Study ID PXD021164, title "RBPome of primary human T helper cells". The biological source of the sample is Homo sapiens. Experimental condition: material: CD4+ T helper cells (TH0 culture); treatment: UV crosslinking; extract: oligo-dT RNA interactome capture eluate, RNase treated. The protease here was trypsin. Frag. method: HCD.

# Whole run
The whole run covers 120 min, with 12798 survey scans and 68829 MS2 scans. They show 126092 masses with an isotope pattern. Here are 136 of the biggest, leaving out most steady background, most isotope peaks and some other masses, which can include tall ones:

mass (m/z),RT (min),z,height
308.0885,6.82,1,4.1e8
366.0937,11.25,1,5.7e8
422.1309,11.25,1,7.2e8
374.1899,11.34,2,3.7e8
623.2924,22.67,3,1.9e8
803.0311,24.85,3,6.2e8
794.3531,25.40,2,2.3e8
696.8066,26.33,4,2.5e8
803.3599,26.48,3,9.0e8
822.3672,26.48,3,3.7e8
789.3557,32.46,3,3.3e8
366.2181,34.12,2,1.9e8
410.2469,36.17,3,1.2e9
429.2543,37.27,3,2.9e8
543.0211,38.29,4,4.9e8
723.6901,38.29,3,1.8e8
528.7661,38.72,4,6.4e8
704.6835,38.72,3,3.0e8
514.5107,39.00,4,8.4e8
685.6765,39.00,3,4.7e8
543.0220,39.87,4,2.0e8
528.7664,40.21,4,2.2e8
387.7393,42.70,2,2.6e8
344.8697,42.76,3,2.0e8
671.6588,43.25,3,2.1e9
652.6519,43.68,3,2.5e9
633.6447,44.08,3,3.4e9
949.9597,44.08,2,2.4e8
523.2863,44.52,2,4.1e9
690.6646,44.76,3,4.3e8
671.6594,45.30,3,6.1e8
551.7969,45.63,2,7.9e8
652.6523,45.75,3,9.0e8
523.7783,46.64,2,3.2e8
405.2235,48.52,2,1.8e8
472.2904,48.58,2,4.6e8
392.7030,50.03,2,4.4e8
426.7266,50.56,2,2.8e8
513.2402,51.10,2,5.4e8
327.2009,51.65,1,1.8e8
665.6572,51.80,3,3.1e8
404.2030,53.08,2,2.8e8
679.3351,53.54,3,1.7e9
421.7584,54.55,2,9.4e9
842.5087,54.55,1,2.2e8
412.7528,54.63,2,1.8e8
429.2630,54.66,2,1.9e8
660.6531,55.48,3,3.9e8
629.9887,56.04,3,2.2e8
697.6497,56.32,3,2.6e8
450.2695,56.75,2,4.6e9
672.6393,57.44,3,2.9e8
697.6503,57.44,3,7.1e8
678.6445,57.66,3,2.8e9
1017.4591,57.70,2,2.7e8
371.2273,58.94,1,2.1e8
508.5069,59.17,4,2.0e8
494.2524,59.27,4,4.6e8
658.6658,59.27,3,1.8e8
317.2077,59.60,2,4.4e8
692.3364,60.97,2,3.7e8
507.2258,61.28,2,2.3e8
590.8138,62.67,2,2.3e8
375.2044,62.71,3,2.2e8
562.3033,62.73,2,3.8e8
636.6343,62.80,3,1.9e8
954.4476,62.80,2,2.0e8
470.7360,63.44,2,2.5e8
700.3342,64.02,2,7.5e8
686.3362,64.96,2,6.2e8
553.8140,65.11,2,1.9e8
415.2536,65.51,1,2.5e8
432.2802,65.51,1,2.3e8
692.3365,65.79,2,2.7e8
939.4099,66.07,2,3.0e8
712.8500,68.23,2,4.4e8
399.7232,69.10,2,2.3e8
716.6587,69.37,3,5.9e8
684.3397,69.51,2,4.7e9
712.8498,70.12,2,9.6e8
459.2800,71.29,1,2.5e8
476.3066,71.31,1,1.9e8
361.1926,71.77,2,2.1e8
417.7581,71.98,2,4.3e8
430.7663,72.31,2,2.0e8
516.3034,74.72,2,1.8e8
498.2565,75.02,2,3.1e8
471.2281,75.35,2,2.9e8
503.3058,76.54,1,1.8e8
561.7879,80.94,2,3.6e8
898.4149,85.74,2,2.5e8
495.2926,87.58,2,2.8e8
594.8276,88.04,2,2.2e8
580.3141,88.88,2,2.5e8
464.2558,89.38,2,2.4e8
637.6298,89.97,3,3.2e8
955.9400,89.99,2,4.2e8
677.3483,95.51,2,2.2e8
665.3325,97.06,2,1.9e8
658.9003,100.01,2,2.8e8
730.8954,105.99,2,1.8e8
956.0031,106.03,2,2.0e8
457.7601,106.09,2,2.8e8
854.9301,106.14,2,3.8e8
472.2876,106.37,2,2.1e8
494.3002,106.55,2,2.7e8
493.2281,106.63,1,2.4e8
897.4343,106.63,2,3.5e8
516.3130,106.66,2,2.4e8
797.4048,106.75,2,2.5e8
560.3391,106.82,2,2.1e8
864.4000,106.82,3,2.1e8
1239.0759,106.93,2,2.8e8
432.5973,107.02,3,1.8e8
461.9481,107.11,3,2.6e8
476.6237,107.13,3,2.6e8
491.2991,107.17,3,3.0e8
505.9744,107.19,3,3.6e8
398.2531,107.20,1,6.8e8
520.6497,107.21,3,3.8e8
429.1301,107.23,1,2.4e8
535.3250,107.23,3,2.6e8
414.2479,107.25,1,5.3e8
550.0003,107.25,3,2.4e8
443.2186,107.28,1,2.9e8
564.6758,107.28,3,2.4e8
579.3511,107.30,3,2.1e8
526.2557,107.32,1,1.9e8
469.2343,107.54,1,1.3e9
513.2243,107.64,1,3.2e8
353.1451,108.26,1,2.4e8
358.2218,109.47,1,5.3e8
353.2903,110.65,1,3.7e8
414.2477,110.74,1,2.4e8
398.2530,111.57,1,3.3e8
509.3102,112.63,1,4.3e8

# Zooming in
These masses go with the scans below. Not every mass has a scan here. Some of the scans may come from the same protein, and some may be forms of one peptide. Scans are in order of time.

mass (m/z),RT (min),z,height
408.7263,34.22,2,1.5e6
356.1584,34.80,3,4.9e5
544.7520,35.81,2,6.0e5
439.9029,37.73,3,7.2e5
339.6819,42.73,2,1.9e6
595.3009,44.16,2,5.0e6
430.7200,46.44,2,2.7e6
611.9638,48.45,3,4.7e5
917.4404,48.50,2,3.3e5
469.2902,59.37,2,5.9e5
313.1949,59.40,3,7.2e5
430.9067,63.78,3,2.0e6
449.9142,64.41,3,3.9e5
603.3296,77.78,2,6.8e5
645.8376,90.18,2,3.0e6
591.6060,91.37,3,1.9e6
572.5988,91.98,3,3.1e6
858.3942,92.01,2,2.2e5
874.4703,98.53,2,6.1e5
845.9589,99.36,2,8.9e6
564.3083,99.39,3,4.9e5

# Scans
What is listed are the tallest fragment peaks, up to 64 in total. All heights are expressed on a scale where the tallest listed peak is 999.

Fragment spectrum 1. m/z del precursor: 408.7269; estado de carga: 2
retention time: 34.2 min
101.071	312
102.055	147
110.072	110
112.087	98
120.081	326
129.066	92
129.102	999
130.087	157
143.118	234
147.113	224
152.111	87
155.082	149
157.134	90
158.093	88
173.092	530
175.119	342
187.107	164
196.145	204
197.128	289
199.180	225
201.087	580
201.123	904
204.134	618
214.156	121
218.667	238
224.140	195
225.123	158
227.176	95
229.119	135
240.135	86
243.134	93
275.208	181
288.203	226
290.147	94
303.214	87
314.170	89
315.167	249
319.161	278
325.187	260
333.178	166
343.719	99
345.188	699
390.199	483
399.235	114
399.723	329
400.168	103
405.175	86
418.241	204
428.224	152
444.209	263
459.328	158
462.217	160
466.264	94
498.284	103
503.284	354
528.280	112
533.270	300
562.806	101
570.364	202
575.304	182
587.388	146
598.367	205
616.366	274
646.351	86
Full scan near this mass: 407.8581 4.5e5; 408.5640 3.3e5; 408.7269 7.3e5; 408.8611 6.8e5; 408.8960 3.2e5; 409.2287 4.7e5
First choice: AEIIAD(cam)K (fair)
Protein: Heterogeneous nuclear ribonucleoprotein A0 (HNRNPA0, Q13151), if the peptide is right
Annotation:
| m/z | ion |
|---|---|
| 102.055 | immonium E |
| 129.102 | y(1)-H2O |
| 130.087 | y(1)-NH3 |
| 147.113 | y(1) |
| 173.092 | a(2) |
| 201.087 | b(2) |
| 314.170 | b(3) |
| 319.161 | y(2) |
| 390.199 | y(3) |
| 399.723 | precursor-H2O²⁺ |
| 503.284 | y(4) |
| 616.366 | y(5) |

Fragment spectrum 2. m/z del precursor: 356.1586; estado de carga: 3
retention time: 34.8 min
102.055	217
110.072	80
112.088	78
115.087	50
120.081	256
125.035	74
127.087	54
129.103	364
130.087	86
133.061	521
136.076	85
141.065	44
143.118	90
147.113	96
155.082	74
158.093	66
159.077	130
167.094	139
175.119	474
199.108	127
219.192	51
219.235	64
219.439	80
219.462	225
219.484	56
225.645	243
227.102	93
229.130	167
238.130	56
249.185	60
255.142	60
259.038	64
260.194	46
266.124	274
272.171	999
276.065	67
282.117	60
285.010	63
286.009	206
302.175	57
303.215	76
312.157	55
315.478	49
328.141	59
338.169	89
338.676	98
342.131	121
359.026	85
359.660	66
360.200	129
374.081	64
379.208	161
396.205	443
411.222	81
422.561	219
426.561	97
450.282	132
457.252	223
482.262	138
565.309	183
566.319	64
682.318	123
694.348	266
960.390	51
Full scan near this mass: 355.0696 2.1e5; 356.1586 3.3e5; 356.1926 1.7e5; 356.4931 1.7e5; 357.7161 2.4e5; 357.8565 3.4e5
First choice: DC(cam)PEDFKR (firm)
Protein: Terminal uridylyltransferase 7 (TUT7, Q5VYS8)
Annotation:
| m/z | ion |
|---|---|
| 102.055 | immonium E |
| 112.088 | immonium R-NH3 |
| 120.081 | immonium F |
| 158.093 | y(1)-NH3 |
| 175.119 | y(1) |
| 225.645 | y(3)²⁺ |
| 276.065 | b(2) |
| 303.215 | y(2) |
| 338.676 | y(5)-H2O²⁺ |
| 342.131 | internal PED |
| 396.205 | y(6)²⁺ |
| 450.282 | y(3) |
| 565.309 | y(4) |
| 694.348 | y(5) |

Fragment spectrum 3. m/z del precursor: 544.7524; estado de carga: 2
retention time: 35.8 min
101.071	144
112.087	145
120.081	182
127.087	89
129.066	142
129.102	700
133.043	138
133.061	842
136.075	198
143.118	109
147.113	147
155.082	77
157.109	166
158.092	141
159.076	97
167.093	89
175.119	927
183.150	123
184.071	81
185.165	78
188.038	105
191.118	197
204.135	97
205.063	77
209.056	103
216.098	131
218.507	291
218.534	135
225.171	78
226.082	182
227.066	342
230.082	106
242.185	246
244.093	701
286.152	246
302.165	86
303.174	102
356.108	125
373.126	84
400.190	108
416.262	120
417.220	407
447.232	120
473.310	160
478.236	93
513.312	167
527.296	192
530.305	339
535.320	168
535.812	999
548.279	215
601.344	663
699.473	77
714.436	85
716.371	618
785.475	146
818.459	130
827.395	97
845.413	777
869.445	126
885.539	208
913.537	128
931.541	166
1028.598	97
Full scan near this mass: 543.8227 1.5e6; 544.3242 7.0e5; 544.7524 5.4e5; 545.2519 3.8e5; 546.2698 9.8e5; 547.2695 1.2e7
First choice: DQEDALNQR (firm)
Protein: Terminal uridylyltransferase 7 (TUT7, Q5VYS8)
Annotation:
| m/z | ion |
|---|---|
| 101.071 | immonium Q |
| 112.087 | immonium R-NH3 |
| 157.109 | y(1)-H2O |
| 158.092 | y(1)-NH3 |
| 175.119 | y(1) |
| 216.098 | a(2) |
| 226.082 | b(2)-H2O |
| 227.066 | b(2)-NH3 |
| 244.093 | b(2) |
| 286.152 | y(2)-NH3 |
| 303.174 | y(2) |
| 356.108 | b(3)-NH3 |
| 400.190 | y(3)-NH3 |
| 417.220 | y(3) |
| 478.236 | y(8)-H2O²⁺ |
| 530.305 | y(4) |
| 601.344 | y(5) |
| 716.371 | y(6) |
| 827.395 | y(7)-H2O |
| 845.413 | y(7) |

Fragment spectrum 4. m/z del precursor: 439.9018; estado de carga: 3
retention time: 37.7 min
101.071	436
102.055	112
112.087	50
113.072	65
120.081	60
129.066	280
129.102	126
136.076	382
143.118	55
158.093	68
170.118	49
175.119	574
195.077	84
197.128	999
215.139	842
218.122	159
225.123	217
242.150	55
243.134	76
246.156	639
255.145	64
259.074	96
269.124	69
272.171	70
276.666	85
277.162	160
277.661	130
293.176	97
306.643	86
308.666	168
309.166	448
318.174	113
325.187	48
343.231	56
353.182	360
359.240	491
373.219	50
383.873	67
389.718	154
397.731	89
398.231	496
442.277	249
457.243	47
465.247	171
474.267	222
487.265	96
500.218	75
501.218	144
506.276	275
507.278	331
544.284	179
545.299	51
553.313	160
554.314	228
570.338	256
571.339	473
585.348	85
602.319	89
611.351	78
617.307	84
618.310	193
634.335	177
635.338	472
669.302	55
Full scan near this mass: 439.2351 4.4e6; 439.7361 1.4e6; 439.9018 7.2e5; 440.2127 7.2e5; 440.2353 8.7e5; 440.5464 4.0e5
First choice: KITPGNYGNTPR (good)
Protein: Terminal uridylyltransferase 7 (TUT7, Q5VYS8)
Annotation:
| m/z | ion |
|---|---|
| 112.087 | immonium R-NH3 |
| 136.076 | immonium Y |
| 158.093 | y(1)-NH3 |
| 175.119 | y(1) |
| 255.145 | y(2)-NH3 |
| 272.171 | y(2) |
| 343.231 | b(3) |
| 373.219 | y(3) |
| 487.265 | y(4) |
| 544.284 | y(5) |
| 611.351 | b(6) |

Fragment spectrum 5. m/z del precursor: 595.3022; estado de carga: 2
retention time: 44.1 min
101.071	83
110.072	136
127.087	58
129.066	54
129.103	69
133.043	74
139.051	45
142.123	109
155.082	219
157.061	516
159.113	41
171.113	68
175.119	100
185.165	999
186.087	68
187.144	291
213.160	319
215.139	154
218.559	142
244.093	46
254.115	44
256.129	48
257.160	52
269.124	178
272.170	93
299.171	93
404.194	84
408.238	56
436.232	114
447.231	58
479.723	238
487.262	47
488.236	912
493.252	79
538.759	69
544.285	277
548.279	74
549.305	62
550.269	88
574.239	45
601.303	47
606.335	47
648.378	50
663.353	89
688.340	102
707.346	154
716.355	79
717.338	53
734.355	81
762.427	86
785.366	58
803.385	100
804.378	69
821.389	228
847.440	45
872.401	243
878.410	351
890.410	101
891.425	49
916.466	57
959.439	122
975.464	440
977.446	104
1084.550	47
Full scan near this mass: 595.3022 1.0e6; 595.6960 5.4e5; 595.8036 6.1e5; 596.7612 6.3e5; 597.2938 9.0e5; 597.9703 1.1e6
Against scan 4, the neutral mass is about 128.09 Da lighter. Recurring here: that scan's y(1), y(2), y(4) and y(5). Moved by the same mass: scan 4's b(3) to 215.139 (b(2) here).
First choice: ITPGNYGNTPR (firm)
Protein: Terminal uridylyltransferase 7 (TUT7, Q5VYS8)
Annotation:
| m/z | ion |
|---|---|
| 175.119 | y(1) |
| 187.144 | a(2) |
| 215.139 | b(2) |
| 256.129 | internal TPG |
| 269.124 | internal PGN |
| 272.170 | y(2) |
| 479.723 | y(9)-NH3²⁺ |
| 487.262 | y(4) |
| 488.236 | y(9)²⁺ |
| 538.759 | y(10)²⁺ |
| 544.285 | y(5) |
| 707.346 | y(6) |
| 803.385 | y(7)-H2O |
| 821.389 | y(7) |
| 878.410 | y(8) |
| 975.464 | y(9) |

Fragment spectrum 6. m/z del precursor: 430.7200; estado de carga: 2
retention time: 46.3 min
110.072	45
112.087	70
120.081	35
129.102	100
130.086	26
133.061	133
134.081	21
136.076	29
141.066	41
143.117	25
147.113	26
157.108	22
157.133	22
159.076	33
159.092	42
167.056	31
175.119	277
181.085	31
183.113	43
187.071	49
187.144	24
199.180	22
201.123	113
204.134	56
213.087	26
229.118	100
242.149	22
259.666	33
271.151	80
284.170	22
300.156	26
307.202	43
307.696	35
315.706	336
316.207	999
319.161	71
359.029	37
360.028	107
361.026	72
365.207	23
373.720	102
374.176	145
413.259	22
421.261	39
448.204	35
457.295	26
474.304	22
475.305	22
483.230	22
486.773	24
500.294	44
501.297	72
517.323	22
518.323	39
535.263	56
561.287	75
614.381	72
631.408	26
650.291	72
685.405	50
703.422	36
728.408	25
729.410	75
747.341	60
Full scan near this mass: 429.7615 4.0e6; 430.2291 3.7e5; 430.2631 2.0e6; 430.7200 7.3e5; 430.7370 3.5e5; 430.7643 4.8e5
First choice: LPDC(cam)SLR (good)
Protein: Terminal uridylyltransferase 7 (TUT7, Q5VYS8)
Annotation:
| m/z | ion |
|---|---|
| 112.087 | immonium R-NH3 |
| 157.108 | y(1)-H2O |
| 175.119 | y(1) |
| 374.176 | y(6)²⁺ |
| 535.263 | y(4) |
| 650.291 | y(5) |
| 747.341 | y(6) |

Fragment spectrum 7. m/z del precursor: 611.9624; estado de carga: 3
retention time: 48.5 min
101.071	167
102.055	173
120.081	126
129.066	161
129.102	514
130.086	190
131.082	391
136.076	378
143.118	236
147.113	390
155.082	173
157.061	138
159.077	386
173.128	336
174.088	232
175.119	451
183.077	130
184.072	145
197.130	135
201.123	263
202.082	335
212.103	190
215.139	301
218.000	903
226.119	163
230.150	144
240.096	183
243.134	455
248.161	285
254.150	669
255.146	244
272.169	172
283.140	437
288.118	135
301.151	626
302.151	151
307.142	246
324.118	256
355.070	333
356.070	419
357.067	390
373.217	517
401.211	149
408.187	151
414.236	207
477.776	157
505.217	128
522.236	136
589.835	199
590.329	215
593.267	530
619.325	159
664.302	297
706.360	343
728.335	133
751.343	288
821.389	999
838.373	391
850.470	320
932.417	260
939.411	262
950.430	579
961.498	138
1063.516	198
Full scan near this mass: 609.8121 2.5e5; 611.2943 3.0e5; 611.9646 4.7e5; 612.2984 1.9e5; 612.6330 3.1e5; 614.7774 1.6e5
First choice: NSVLAQGPGATSSAANTC(cam)K (firm)
Protein: Terminal uridylyltransferase 7 (TUT7, Q5VYS8)
Annotation:
| m/z | ion |
|---|---|
| 101.071 | immonium Q |
| 129.102 | y(1)-H2O |
| 130.086 | y(1)-NH3 |
| 147.113 | y(1) |
| 174.088 | a(2) |
| 184.072 | b(2)-H2O |
| 202.082 | b(2) |
| 212.103 | internal GPG |
| 226.119 | internal PGA |
| 283.140 | b(3)-H2O |
| 301.151 | b(3) |
| 307.142 | y(2) |
| 408.187 | y(3) |
| 414.236 | b(4) |
| 505.217 | y(4)-NH3 |
| 522.236 | y(4) |
| 593.267 | y(5) |
| 664.302 | y(6) |
| 751.343 | y(7) |
| 838.373 | y(8) |
| 939.411 | y(9) |

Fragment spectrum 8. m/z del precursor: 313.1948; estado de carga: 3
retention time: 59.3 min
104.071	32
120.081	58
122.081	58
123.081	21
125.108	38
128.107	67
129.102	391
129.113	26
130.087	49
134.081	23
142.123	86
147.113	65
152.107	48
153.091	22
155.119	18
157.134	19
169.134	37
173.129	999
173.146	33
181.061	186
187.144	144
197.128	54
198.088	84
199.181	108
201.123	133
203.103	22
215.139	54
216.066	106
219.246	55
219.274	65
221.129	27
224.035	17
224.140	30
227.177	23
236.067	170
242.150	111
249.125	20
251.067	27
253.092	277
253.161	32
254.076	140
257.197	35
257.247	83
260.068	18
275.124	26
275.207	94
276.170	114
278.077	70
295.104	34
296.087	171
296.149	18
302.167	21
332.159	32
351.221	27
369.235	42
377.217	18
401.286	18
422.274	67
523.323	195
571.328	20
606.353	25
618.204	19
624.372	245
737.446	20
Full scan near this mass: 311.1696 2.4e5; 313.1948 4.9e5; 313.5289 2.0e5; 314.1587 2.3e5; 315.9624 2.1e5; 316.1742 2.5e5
First choice: SLLTTFKK (firm)
Protein: Terminal uridylyltransferase 7 (TUT7, Q5VYS8)
Annotation:
| m/z | ion |
|---|---|
| 120.081 | immonium F |
| 129.102 | y(1)-H2O |
| 130.087 | y(1)-NH3 |
| 147.113 | y(1) |
| 173.129 | a(2) |
| 201.123 | b(2) |
| 253.161 | y(4)-H2O²⁺ |
| 257.197 | y(2)-H2O |
| 275.207 | y(2) |
| 369.235 | y(6)²⁺ |
| 377.217 | internal TFK |
| 422.274 | y(3) |
| 523.323 | y(4) |
| 606.353 | y(5)-H2O |
| 624.372 | y(5) |
| 737.446 | y(6) |

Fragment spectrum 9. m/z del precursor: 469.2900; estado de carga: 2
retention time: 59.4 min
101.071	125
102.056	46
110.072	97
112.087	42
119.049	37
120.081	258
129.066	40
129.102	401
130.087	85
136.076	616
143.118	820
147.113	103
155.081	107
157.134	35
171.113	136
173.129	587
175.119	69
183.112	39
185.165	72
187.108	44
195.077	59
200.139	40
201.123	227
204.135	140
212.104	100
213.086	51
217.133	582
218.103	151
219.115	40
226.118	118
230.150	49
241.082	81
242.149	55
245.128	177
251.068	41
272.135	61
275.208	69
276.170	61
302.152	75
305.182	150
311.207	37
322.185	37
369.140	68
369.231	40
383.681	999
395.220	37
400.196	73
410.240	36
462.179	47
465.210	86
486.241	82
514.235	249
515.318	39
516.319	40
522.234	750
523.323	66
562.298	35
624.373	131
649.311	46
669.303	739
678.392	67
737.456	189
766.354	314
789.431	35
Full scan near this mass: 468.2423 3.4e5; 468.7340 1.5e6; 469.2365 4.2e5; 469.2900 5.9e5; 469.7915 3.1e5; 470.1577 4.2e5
The same neutral mass as scan 8, at another charge and at about the same time. The peaks in common include that scan's b(2), y(1), y(2), y(4), y(5), y(6) and y(6)²⁺.
First choice: SLLTTFKK (firm)
Protein: Terminal uridylyltransferase 7 (TUT7, Q5VYS8)
Annotation:
| m/z | ion |
|---|---|
| 120.081 | immonium F |
| 129.102 | y(1)-H2O |
| 130.087 | y(1)-NH3 |
| 147.113 | y(1) |
| 173.129 | a(2) |
| 183.112 | b(2)-H2O |
| 201.123 | b(2) |
| 275.208 | y(2) |
| 369.231 | y(6)²⁺ |
| 523.323 | y(4) |
| 624.373 | y(5) |
| 737.456 | y(6) |

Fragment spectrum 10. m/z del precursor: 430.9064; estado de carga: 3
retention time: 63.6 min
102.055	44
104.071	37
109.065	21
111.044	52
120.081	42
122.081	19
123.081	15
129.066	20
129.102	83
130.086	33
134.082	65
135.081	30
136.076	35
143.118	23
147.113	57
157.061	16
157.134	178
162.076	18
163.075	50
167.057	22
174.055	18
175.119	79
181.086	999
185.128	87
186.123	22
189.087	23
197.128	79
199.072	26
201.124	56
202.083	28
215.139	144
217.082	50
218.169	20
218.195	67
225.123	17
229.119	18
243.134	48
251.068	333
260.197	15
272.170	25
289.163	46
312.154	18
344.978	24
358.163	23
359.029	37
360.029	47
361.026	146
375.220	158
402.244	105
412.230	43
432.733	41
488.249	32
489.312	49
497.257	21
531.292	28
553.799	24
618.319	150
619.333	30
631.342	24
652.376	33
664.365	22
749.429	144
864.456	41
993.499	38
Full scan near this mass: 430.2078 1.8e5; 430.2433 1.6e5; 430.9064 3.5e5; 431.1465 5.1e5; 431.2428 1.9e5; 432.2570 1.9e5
First choice: IAIEDPYSVKR (firm)
Protein: Terminal uridylyltransferase 7 (TUT7, Q5VYS8)
Annotation:
| m/z | ion |
|---|---|
| 102.055 | immonium E |
| 136.076 | immonium Y |
| 157.134 | a(2) |
| 175.119 | y(1) |
| 185.128 | b(2) |
| 358.163 | internal IED |
| 375.220 | y(6)²⁺ |
| 432.733 | y(7)²⁺ |
| 488.249 | y(8)-H2O²⁺ |
| 489.312 | y(4) |
| 497.257 | y(8)²⁺ |
| 553.799 | y(9)²⁺ |
| 652.376 | y(5) |
| 749.429 | y(6) |
| 864.456 | y(7) |
| 993.499 | y(8) |

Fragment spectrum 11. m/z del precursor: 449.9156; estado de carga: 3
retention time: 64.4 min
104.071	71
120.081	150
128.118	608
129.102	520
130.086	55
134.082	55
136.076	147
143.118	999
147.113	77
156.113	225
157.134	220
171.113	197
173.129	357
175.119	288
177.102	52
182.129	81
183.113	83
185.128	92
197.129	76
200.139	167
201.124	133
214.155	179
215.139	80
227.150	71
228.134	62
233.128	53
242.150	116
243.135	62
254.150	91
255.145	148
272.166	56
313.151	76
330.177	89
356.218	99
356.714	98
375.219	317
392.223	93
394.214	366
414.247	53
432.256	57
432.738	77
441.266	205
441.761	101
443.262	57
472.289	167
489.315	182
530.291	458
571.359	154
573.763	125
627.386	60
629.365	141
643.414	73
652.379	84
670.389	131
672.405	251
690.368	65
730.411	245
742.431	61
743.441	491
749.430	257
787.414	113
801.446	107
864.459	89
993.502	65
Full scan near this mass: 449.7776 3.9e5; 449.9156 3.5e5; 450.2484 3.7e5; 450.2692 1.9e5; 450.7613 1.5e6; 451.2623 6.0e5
Compared with scan 10, this peptide measures about 57.03 Da heavier. Recurring here: scan 10's y(1), y(4), y(5), y(6), y(6)²⁺, y(7), y(7)²⁺ and y(8). Shifted by that mass: scan 10's b(2) to 242.150.
First choice: (cam)-IAIEDPYSVKR (good)
Protein: Terminal uridylyltransferase 7 (TUT7, Q5VYS8)
Annotation:
| m/z | ion |
|---|---|
| 136.076 | immonium Y |
| 143.118 | a(1) |
| 171.113 | b(1) |
| 175.119 | y(1) |
| 214.155 | a(2) |
| 242.150 | b(2) |
| 375.219 | y(6)²⁺ |
| 432.738 | y(7)²⁺ |
| 472.289 | y(4)-NH3 |
| 489.315 | y(4) |
| 652.379 | y(5) |
| 749.430 | y(6) |
| 864.459 | y(7) |
| 993.502 | y(8) |

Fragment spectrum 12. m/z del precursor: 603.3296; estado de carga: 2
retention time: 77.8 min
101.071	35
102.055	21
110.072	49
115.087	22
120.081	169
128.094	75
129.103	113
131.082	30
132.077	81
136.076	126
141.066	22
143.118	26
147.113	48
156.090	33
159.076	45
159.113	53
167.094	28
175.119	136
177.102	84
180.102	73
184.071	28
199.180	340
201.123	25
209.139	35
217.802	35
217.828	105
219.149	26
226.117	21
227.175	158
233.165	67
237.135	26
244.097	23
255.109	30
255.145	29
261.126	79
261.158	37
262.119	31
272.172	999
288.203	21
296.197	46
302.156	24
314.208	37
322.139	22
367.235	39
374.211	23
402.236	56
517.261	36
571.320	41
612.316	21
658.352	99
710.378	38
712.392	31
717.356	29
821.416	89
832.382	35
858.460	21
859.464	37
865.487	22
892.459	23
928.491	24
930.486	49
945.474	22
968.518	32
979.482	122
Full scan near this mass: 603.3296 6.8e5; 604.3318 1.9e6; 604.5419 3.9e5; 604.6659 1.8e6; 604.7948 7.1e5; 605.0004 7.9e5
First choice: LLSAYSAIDPR (firm)
Protein: Terminal uridylyltransferase 7 (TUT7, Q5VYS8)
Annotation:
| m/z | ion |
|---|---|
| 131.082 | internal SA-CO |
| 136.076 | immonium Y |
| 141.066 | internal SA-H2O |
| 159.076 | internal SA |
| 175.119 | y(1) |
| 199.180 | a(2) |
| 201.123 | internal LS |
| 227.175 | b(2) |
| 255.145 | y(2)-NH3 |
| 272.172 | y(2) |
| 296.197 | b(3)-H2O |
| 314.208 | b(3) |
| 322.139 | internal SAY |
| 367.235 | b(4)-H2O |
| 571.320 | y(5) |
| 658.352 | y(6) |
| 821.416 | y(7) |
| 892.459 | y(8) |
| 979.482 | y(9) |

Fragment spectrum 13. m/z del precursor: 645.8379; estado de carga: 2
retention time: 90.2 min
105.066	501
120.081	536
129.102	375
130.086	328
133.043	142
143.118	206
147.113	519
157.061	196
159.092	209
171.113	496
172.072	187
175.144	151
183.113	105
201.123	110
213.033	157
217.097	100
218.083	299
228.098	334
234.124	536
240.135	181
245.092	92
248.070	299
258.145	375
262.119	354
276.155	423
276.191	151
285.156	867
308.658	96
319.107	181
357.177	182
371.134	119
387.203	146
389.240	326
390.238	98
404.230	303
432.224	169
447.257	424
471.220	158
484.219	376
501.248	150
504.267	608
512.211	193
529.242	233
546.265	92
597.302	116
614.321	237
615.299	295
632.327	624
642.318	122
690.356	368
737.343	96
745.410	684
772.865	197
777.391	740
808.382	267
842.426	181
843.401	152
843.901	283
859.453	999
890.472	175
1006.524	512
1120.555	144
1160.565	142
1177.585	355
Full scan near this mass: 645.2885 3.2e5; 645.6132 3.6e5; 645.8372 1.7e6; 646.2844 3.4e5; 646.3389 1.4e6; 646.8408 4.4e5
First choice: LGNFNLQDIEK (firm)
Protein: Terminal uridylyltransferase 7 (TUT7, Q5VYS8)
Annotation:
| m/z | ion |
|---|---|
| 120.081 | immonium F |
| 129.102 | y(1)-H2O |
| 130.086 | y(1)-NH3 |
| 143.118 | a(2) |
| 147.113 | y(1) |
| 171.113 | b(2) |
| 172.072 | internal GN |
| 234.124 | internal NF-CO |
| 258.145 | y(2)-H2O |
| 262.119 | internal NF |
| 276.155 | y(2) |
| 285.156 | b(3) |
| 357.177 | internal LQD |
| 389.240 | y(3) |
| 404.230 | a(4) |
| 432.224 | b(4) |
| 471.220 | internal NLQD |
| 504.267 | y(4) |
| 529.242 | b(5)-NH3 |
| 546.265 | b(5) |
| 615.299 | y(5)-NH3 |
| 632.327 | y(5) |
| 642.318 | b(6)-NH3 |
| 745.410 | y(6) |
| 842.426 | y(7)-NH3 |
| 859.453 | y(7) |
| 1006.524 | y(8) |
| 1120.555 | y(9) |
| 1160.565 | y(10)-NH3 |
| 1177.585 | y(10) |

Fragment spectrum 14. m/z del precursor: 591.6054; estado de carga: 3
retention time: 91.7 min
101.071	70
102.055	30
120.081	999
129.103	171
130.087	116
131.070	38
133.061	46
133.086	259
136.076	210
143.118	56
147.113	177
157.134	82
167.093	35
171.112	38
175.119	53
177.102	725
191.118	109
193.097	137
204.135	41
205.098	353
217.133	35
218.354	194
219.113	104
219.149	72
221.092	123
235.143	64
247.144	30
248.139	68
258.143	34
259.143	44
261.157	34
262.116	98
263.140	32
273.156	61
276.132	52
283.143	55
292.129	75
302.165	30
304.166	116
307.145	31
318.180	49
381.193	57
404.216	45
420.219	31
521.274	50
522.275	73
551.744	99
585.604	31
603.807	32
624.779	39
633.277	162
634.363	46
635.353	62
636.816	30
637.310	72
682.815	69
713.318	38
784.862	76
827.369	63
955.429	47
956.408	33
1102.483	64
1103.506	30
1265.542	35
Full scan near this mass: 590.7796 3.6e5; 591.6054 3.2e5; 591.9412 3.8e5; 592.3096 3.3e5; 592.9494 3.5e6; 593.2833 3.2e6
First choice: GFGFVYFQNH(cam)DAADK (tentative); GFGFVYFQNHD(cam)AADK (speculative)
Same sequence; the site is what is uncertain.
Protein: Heterogeneous nuclear ribonucleoprotein A0 (HNRNPA0, Q13151), if the peptide is right
Annotation, assuming the first:
| m/z | ion |
|---|---|
| 101.071 | immonium Q |
| 120.081 | immonium F |
| 129.103 | y(1)-H2O |
| 130.087 | y(1)-NH3 |
| 136.076 | immonium Y |
| 147.113 | y(1) |
| 167.093 | y(3)²⁺ |
| 177.102 | a(2) |
| 205.098 | b(2) |
| 219.149 | internal FV-CO |
| 235.143 | internal VY-CO |
| 247.144 | internal FV |
| 248.139 | internal FQ-CO |
| 262.116 | b(3) |
| 263.140 | internal VY |
| 276.132 | internal FQ |
| 304.166 | internal GFV |
| 404.216 | y(4) |
| 551.744 | y(9)²⁺ |
| 585.604 | precursor-H2O³⁺ |
| 624.779 | y(10)-NH3²⁺ |
| 633.277 | y(10)²⁺ |
| 682.815 | y(11)²⁺ |
| 713.318 | y(6) |
| 784.862 | y(13)²⁺ |
| 827.369 | y(7) |
| 955.429 | y(8) |
| 1102.483 | y(9) |
| 1265.542 | y(10) |

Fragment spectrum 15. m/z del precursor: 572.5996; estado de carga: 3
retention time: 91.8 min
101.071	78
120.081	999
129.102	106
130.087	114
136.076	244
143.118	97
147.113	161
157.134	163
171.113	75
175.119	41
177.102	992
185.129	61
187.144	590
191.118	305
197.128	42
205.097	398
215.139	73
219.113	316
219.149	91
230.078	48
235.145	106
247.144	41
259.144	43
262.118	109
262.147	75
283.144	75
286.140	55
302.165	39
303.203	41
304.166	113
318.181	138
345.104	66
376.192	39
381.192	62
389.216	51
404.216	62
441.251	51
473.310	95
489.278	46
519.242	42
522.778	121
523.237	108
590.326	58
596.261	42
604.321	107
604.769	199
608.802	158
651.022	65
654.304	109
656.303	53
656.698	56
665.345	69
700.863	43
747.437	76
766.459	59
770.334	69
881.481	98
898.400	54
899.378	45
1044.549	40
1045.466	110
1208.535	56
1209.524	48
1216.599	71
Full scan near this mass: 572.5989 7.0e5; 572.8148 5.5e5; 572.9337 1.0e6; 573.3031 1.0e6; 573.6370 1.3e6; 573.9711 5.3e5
First choice: GFGFVYFQNHDAADK (firm)
Protein: Heterogeneous nuclear ribonucleoprotein A0 (HNRNPA0, Q13151)
Annotation:
| m/z | ion |
|---|---|
| 101.071 | immonium Q |
| 120.081 | immonium F |
| 129.102 | y(1)-H2O |
| 130.087 | y(1)-NH3 |
| 136.076 | immonium Y |
| 147.113 | y(1) |
| 177.102 | a(2) |
| 205.097 | b(2) |
| 219.149 | internal FV-CO |
| 247.144 | internal FV |
| 262.118 | b(3) |
| 304.166 | internal GFV |
| 404.216 | y(4) |
| 519.242 | y(5) |
| 523.237 | y(9)²⁺ |
| 596.261 | y(10)-NH3²⁺ |
| 604.769 | y(10)²⁺ |
| 654.304 | y(11)²⁺ |
| 656.303 | y(6) |
| 770.334 | y(7) |
| 898.400 | y(8) |
| 1045.466 | y(9) |
| 1208.535 | y(10) |

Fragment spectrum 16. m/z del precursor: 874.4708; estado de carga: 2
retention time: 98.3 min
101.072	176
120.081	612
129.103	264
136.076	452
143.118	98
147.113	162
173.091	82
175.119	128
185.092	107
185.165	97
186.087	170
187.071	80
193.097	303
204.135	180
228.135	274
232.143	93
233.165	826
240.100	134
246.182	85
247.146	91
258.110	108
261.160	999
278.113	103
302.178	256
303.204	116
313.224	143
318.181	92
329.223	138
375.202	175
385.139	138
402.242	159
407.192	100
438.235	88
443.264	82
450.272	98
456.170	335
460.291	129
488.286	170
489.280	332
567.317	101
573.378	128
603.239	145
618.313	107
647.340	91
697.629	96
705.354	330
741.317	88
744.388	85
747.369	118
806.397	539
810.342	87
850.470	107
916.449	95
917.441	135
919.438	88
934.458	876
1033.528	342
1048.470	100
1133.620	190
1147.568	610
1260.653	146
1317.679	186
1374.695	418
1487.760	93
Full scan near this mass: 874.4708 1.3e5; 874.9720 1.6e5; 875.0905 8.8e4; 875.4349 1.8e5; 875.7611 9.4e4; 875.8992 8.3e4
First choice: unknown

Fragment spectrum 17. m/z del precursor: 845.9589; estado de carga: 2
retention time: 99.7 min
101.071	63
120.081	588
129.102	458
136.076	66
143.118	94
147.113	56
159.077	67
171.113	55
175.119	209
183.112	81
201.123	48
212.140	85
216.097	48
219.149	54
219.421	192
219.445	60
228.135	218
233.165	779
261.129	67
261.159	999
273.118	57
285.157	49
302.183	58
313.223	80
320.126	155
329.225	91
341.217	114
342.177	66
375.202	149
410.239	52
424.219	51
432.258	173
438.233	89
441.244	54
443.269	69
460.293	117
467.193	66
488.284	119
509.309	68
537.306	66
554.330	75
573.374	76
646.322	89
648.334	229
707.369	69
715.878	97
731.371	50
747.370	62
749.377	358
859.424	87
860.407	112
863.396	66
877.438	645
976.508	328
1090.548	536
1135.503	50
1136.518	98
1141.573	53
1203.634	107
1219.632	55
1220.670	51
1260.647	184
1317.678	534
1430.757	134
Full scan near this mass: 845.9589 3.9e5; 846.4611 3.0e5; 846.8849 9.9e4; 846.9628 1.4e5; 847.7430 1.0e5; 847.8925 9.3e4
First choice: LFIGGLNVQTSESGLR (firm)
Protein: Heterogeneous nuclear ribonucleoprotein A0 (HNRNPA0, Q13151)
Annotation:
| m/z | ion |
|---|---|
| 101.071 | immonium Q |
| 120.081 | immonium F |
| 143.118 | internal IG-CO |
| 171.113 | internal IG |
| 175.119 | y(1) |
| 228.135 | internal LN |
| 233.165 | a(2) |
| 261.159 | b(2) |
| 285.157 | internal GLN |
| 341.217 | internal IGGL |
| 342.177 | internal NVQ |
| 375.202 | internal FIGG |
| 432.258 | y(4) |
| 460.293 | a(5) |
| 488.284 | b(5) |
| 648.334 | y(6) |
| 707.369 | y(14)-NH3²⁺ |
| 715.878 | y(14)²⁺ |
| 731.371 | y(7)-H2O |
| 749.377 | y(7) |
| 859.424 | y(8)-H2O |
| 860.407 | y(8)-NH3 |
| 877.438 | y(8) |
| 976.508 | y(9) |
| 1090.548 | y(10) |
| 1203.634 | y(11) |
| 1260.647 | y(12) |
| 1317.678 | y(13) |
| 1430.757 | y(14) |

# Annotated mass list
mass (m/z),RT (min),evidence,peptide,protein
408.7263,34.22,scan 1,AEIIAD(cam)K (uncertain),"HNRNPA0, if the peptide is right"
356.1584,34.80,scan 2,DC(cam)PEDFKR,TUT7
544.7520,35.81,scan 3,DQEDALNQR,TUT7
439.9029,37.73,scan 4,KITPGNYGNTPR,TUT7
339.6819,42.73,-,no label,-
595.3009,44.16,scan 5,ITPGNYGNTPR,TUT7
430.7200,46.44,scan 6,LPDC(cam)SLR,TUT7
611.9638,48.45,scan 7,NSVLAQGPGATSSAANTC(cam)K,TUT7
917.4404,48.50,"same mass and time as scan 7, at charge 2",NSVLAQGPGATSSAANTC(cam)K,TUT7
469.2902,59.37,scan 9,SLLTTFKK,TUT7
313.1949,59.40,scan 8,SLLTTFKK,TUT7
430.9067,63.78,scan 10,IAIEDPYSVKR,TUT7
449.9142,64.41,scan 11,(cam)-IAIEDPYSVKR,TUT7
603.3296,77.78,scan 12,LLSAYSAIDPR,TUT7
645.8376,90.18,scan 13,LGNFNLQDIEK,TUT7
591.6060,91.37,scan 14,GFGFVYFQNH(cam)DAADK (uncertain),"HNRNPA0, if the peptide is right"
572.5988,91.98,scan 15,GFGFVYFQNHDAADK,HNRNPA0
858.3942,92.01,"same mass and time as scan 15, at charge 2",GFGFVYFQNHDAADK,HNRNPA0
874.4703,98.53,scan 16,no label,-
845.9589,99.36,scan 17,LFIGGLNVQTSESGLR,HNRNPA0
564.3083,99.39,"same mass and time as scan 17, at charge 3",LFIGGLNVQTSESGLR,HNRNPA0

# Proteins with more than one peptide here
- Scans 2, 3, 4, 5, 6, 7, 8, 9, 10, 11, 12 and 13: 10 peptides of Terminal uridylyltransferase 7 (TUT7, Q5VYS8). These scans cover residues 55-66, 331-337, 494-504, 593-603, 673-691, 977-984, 1133-1143, 1262-1269 and 1371-1379 of its 1495 residues.
- Scans 15 and 17: 2 peptides of Heterogeneous nuclear ribonucleoprotein A0 (HNRNPA0, Q13151). These scans cover residues 9-24 and 140-154 of its 305 residues. Scans 1 and 14 may belong here too.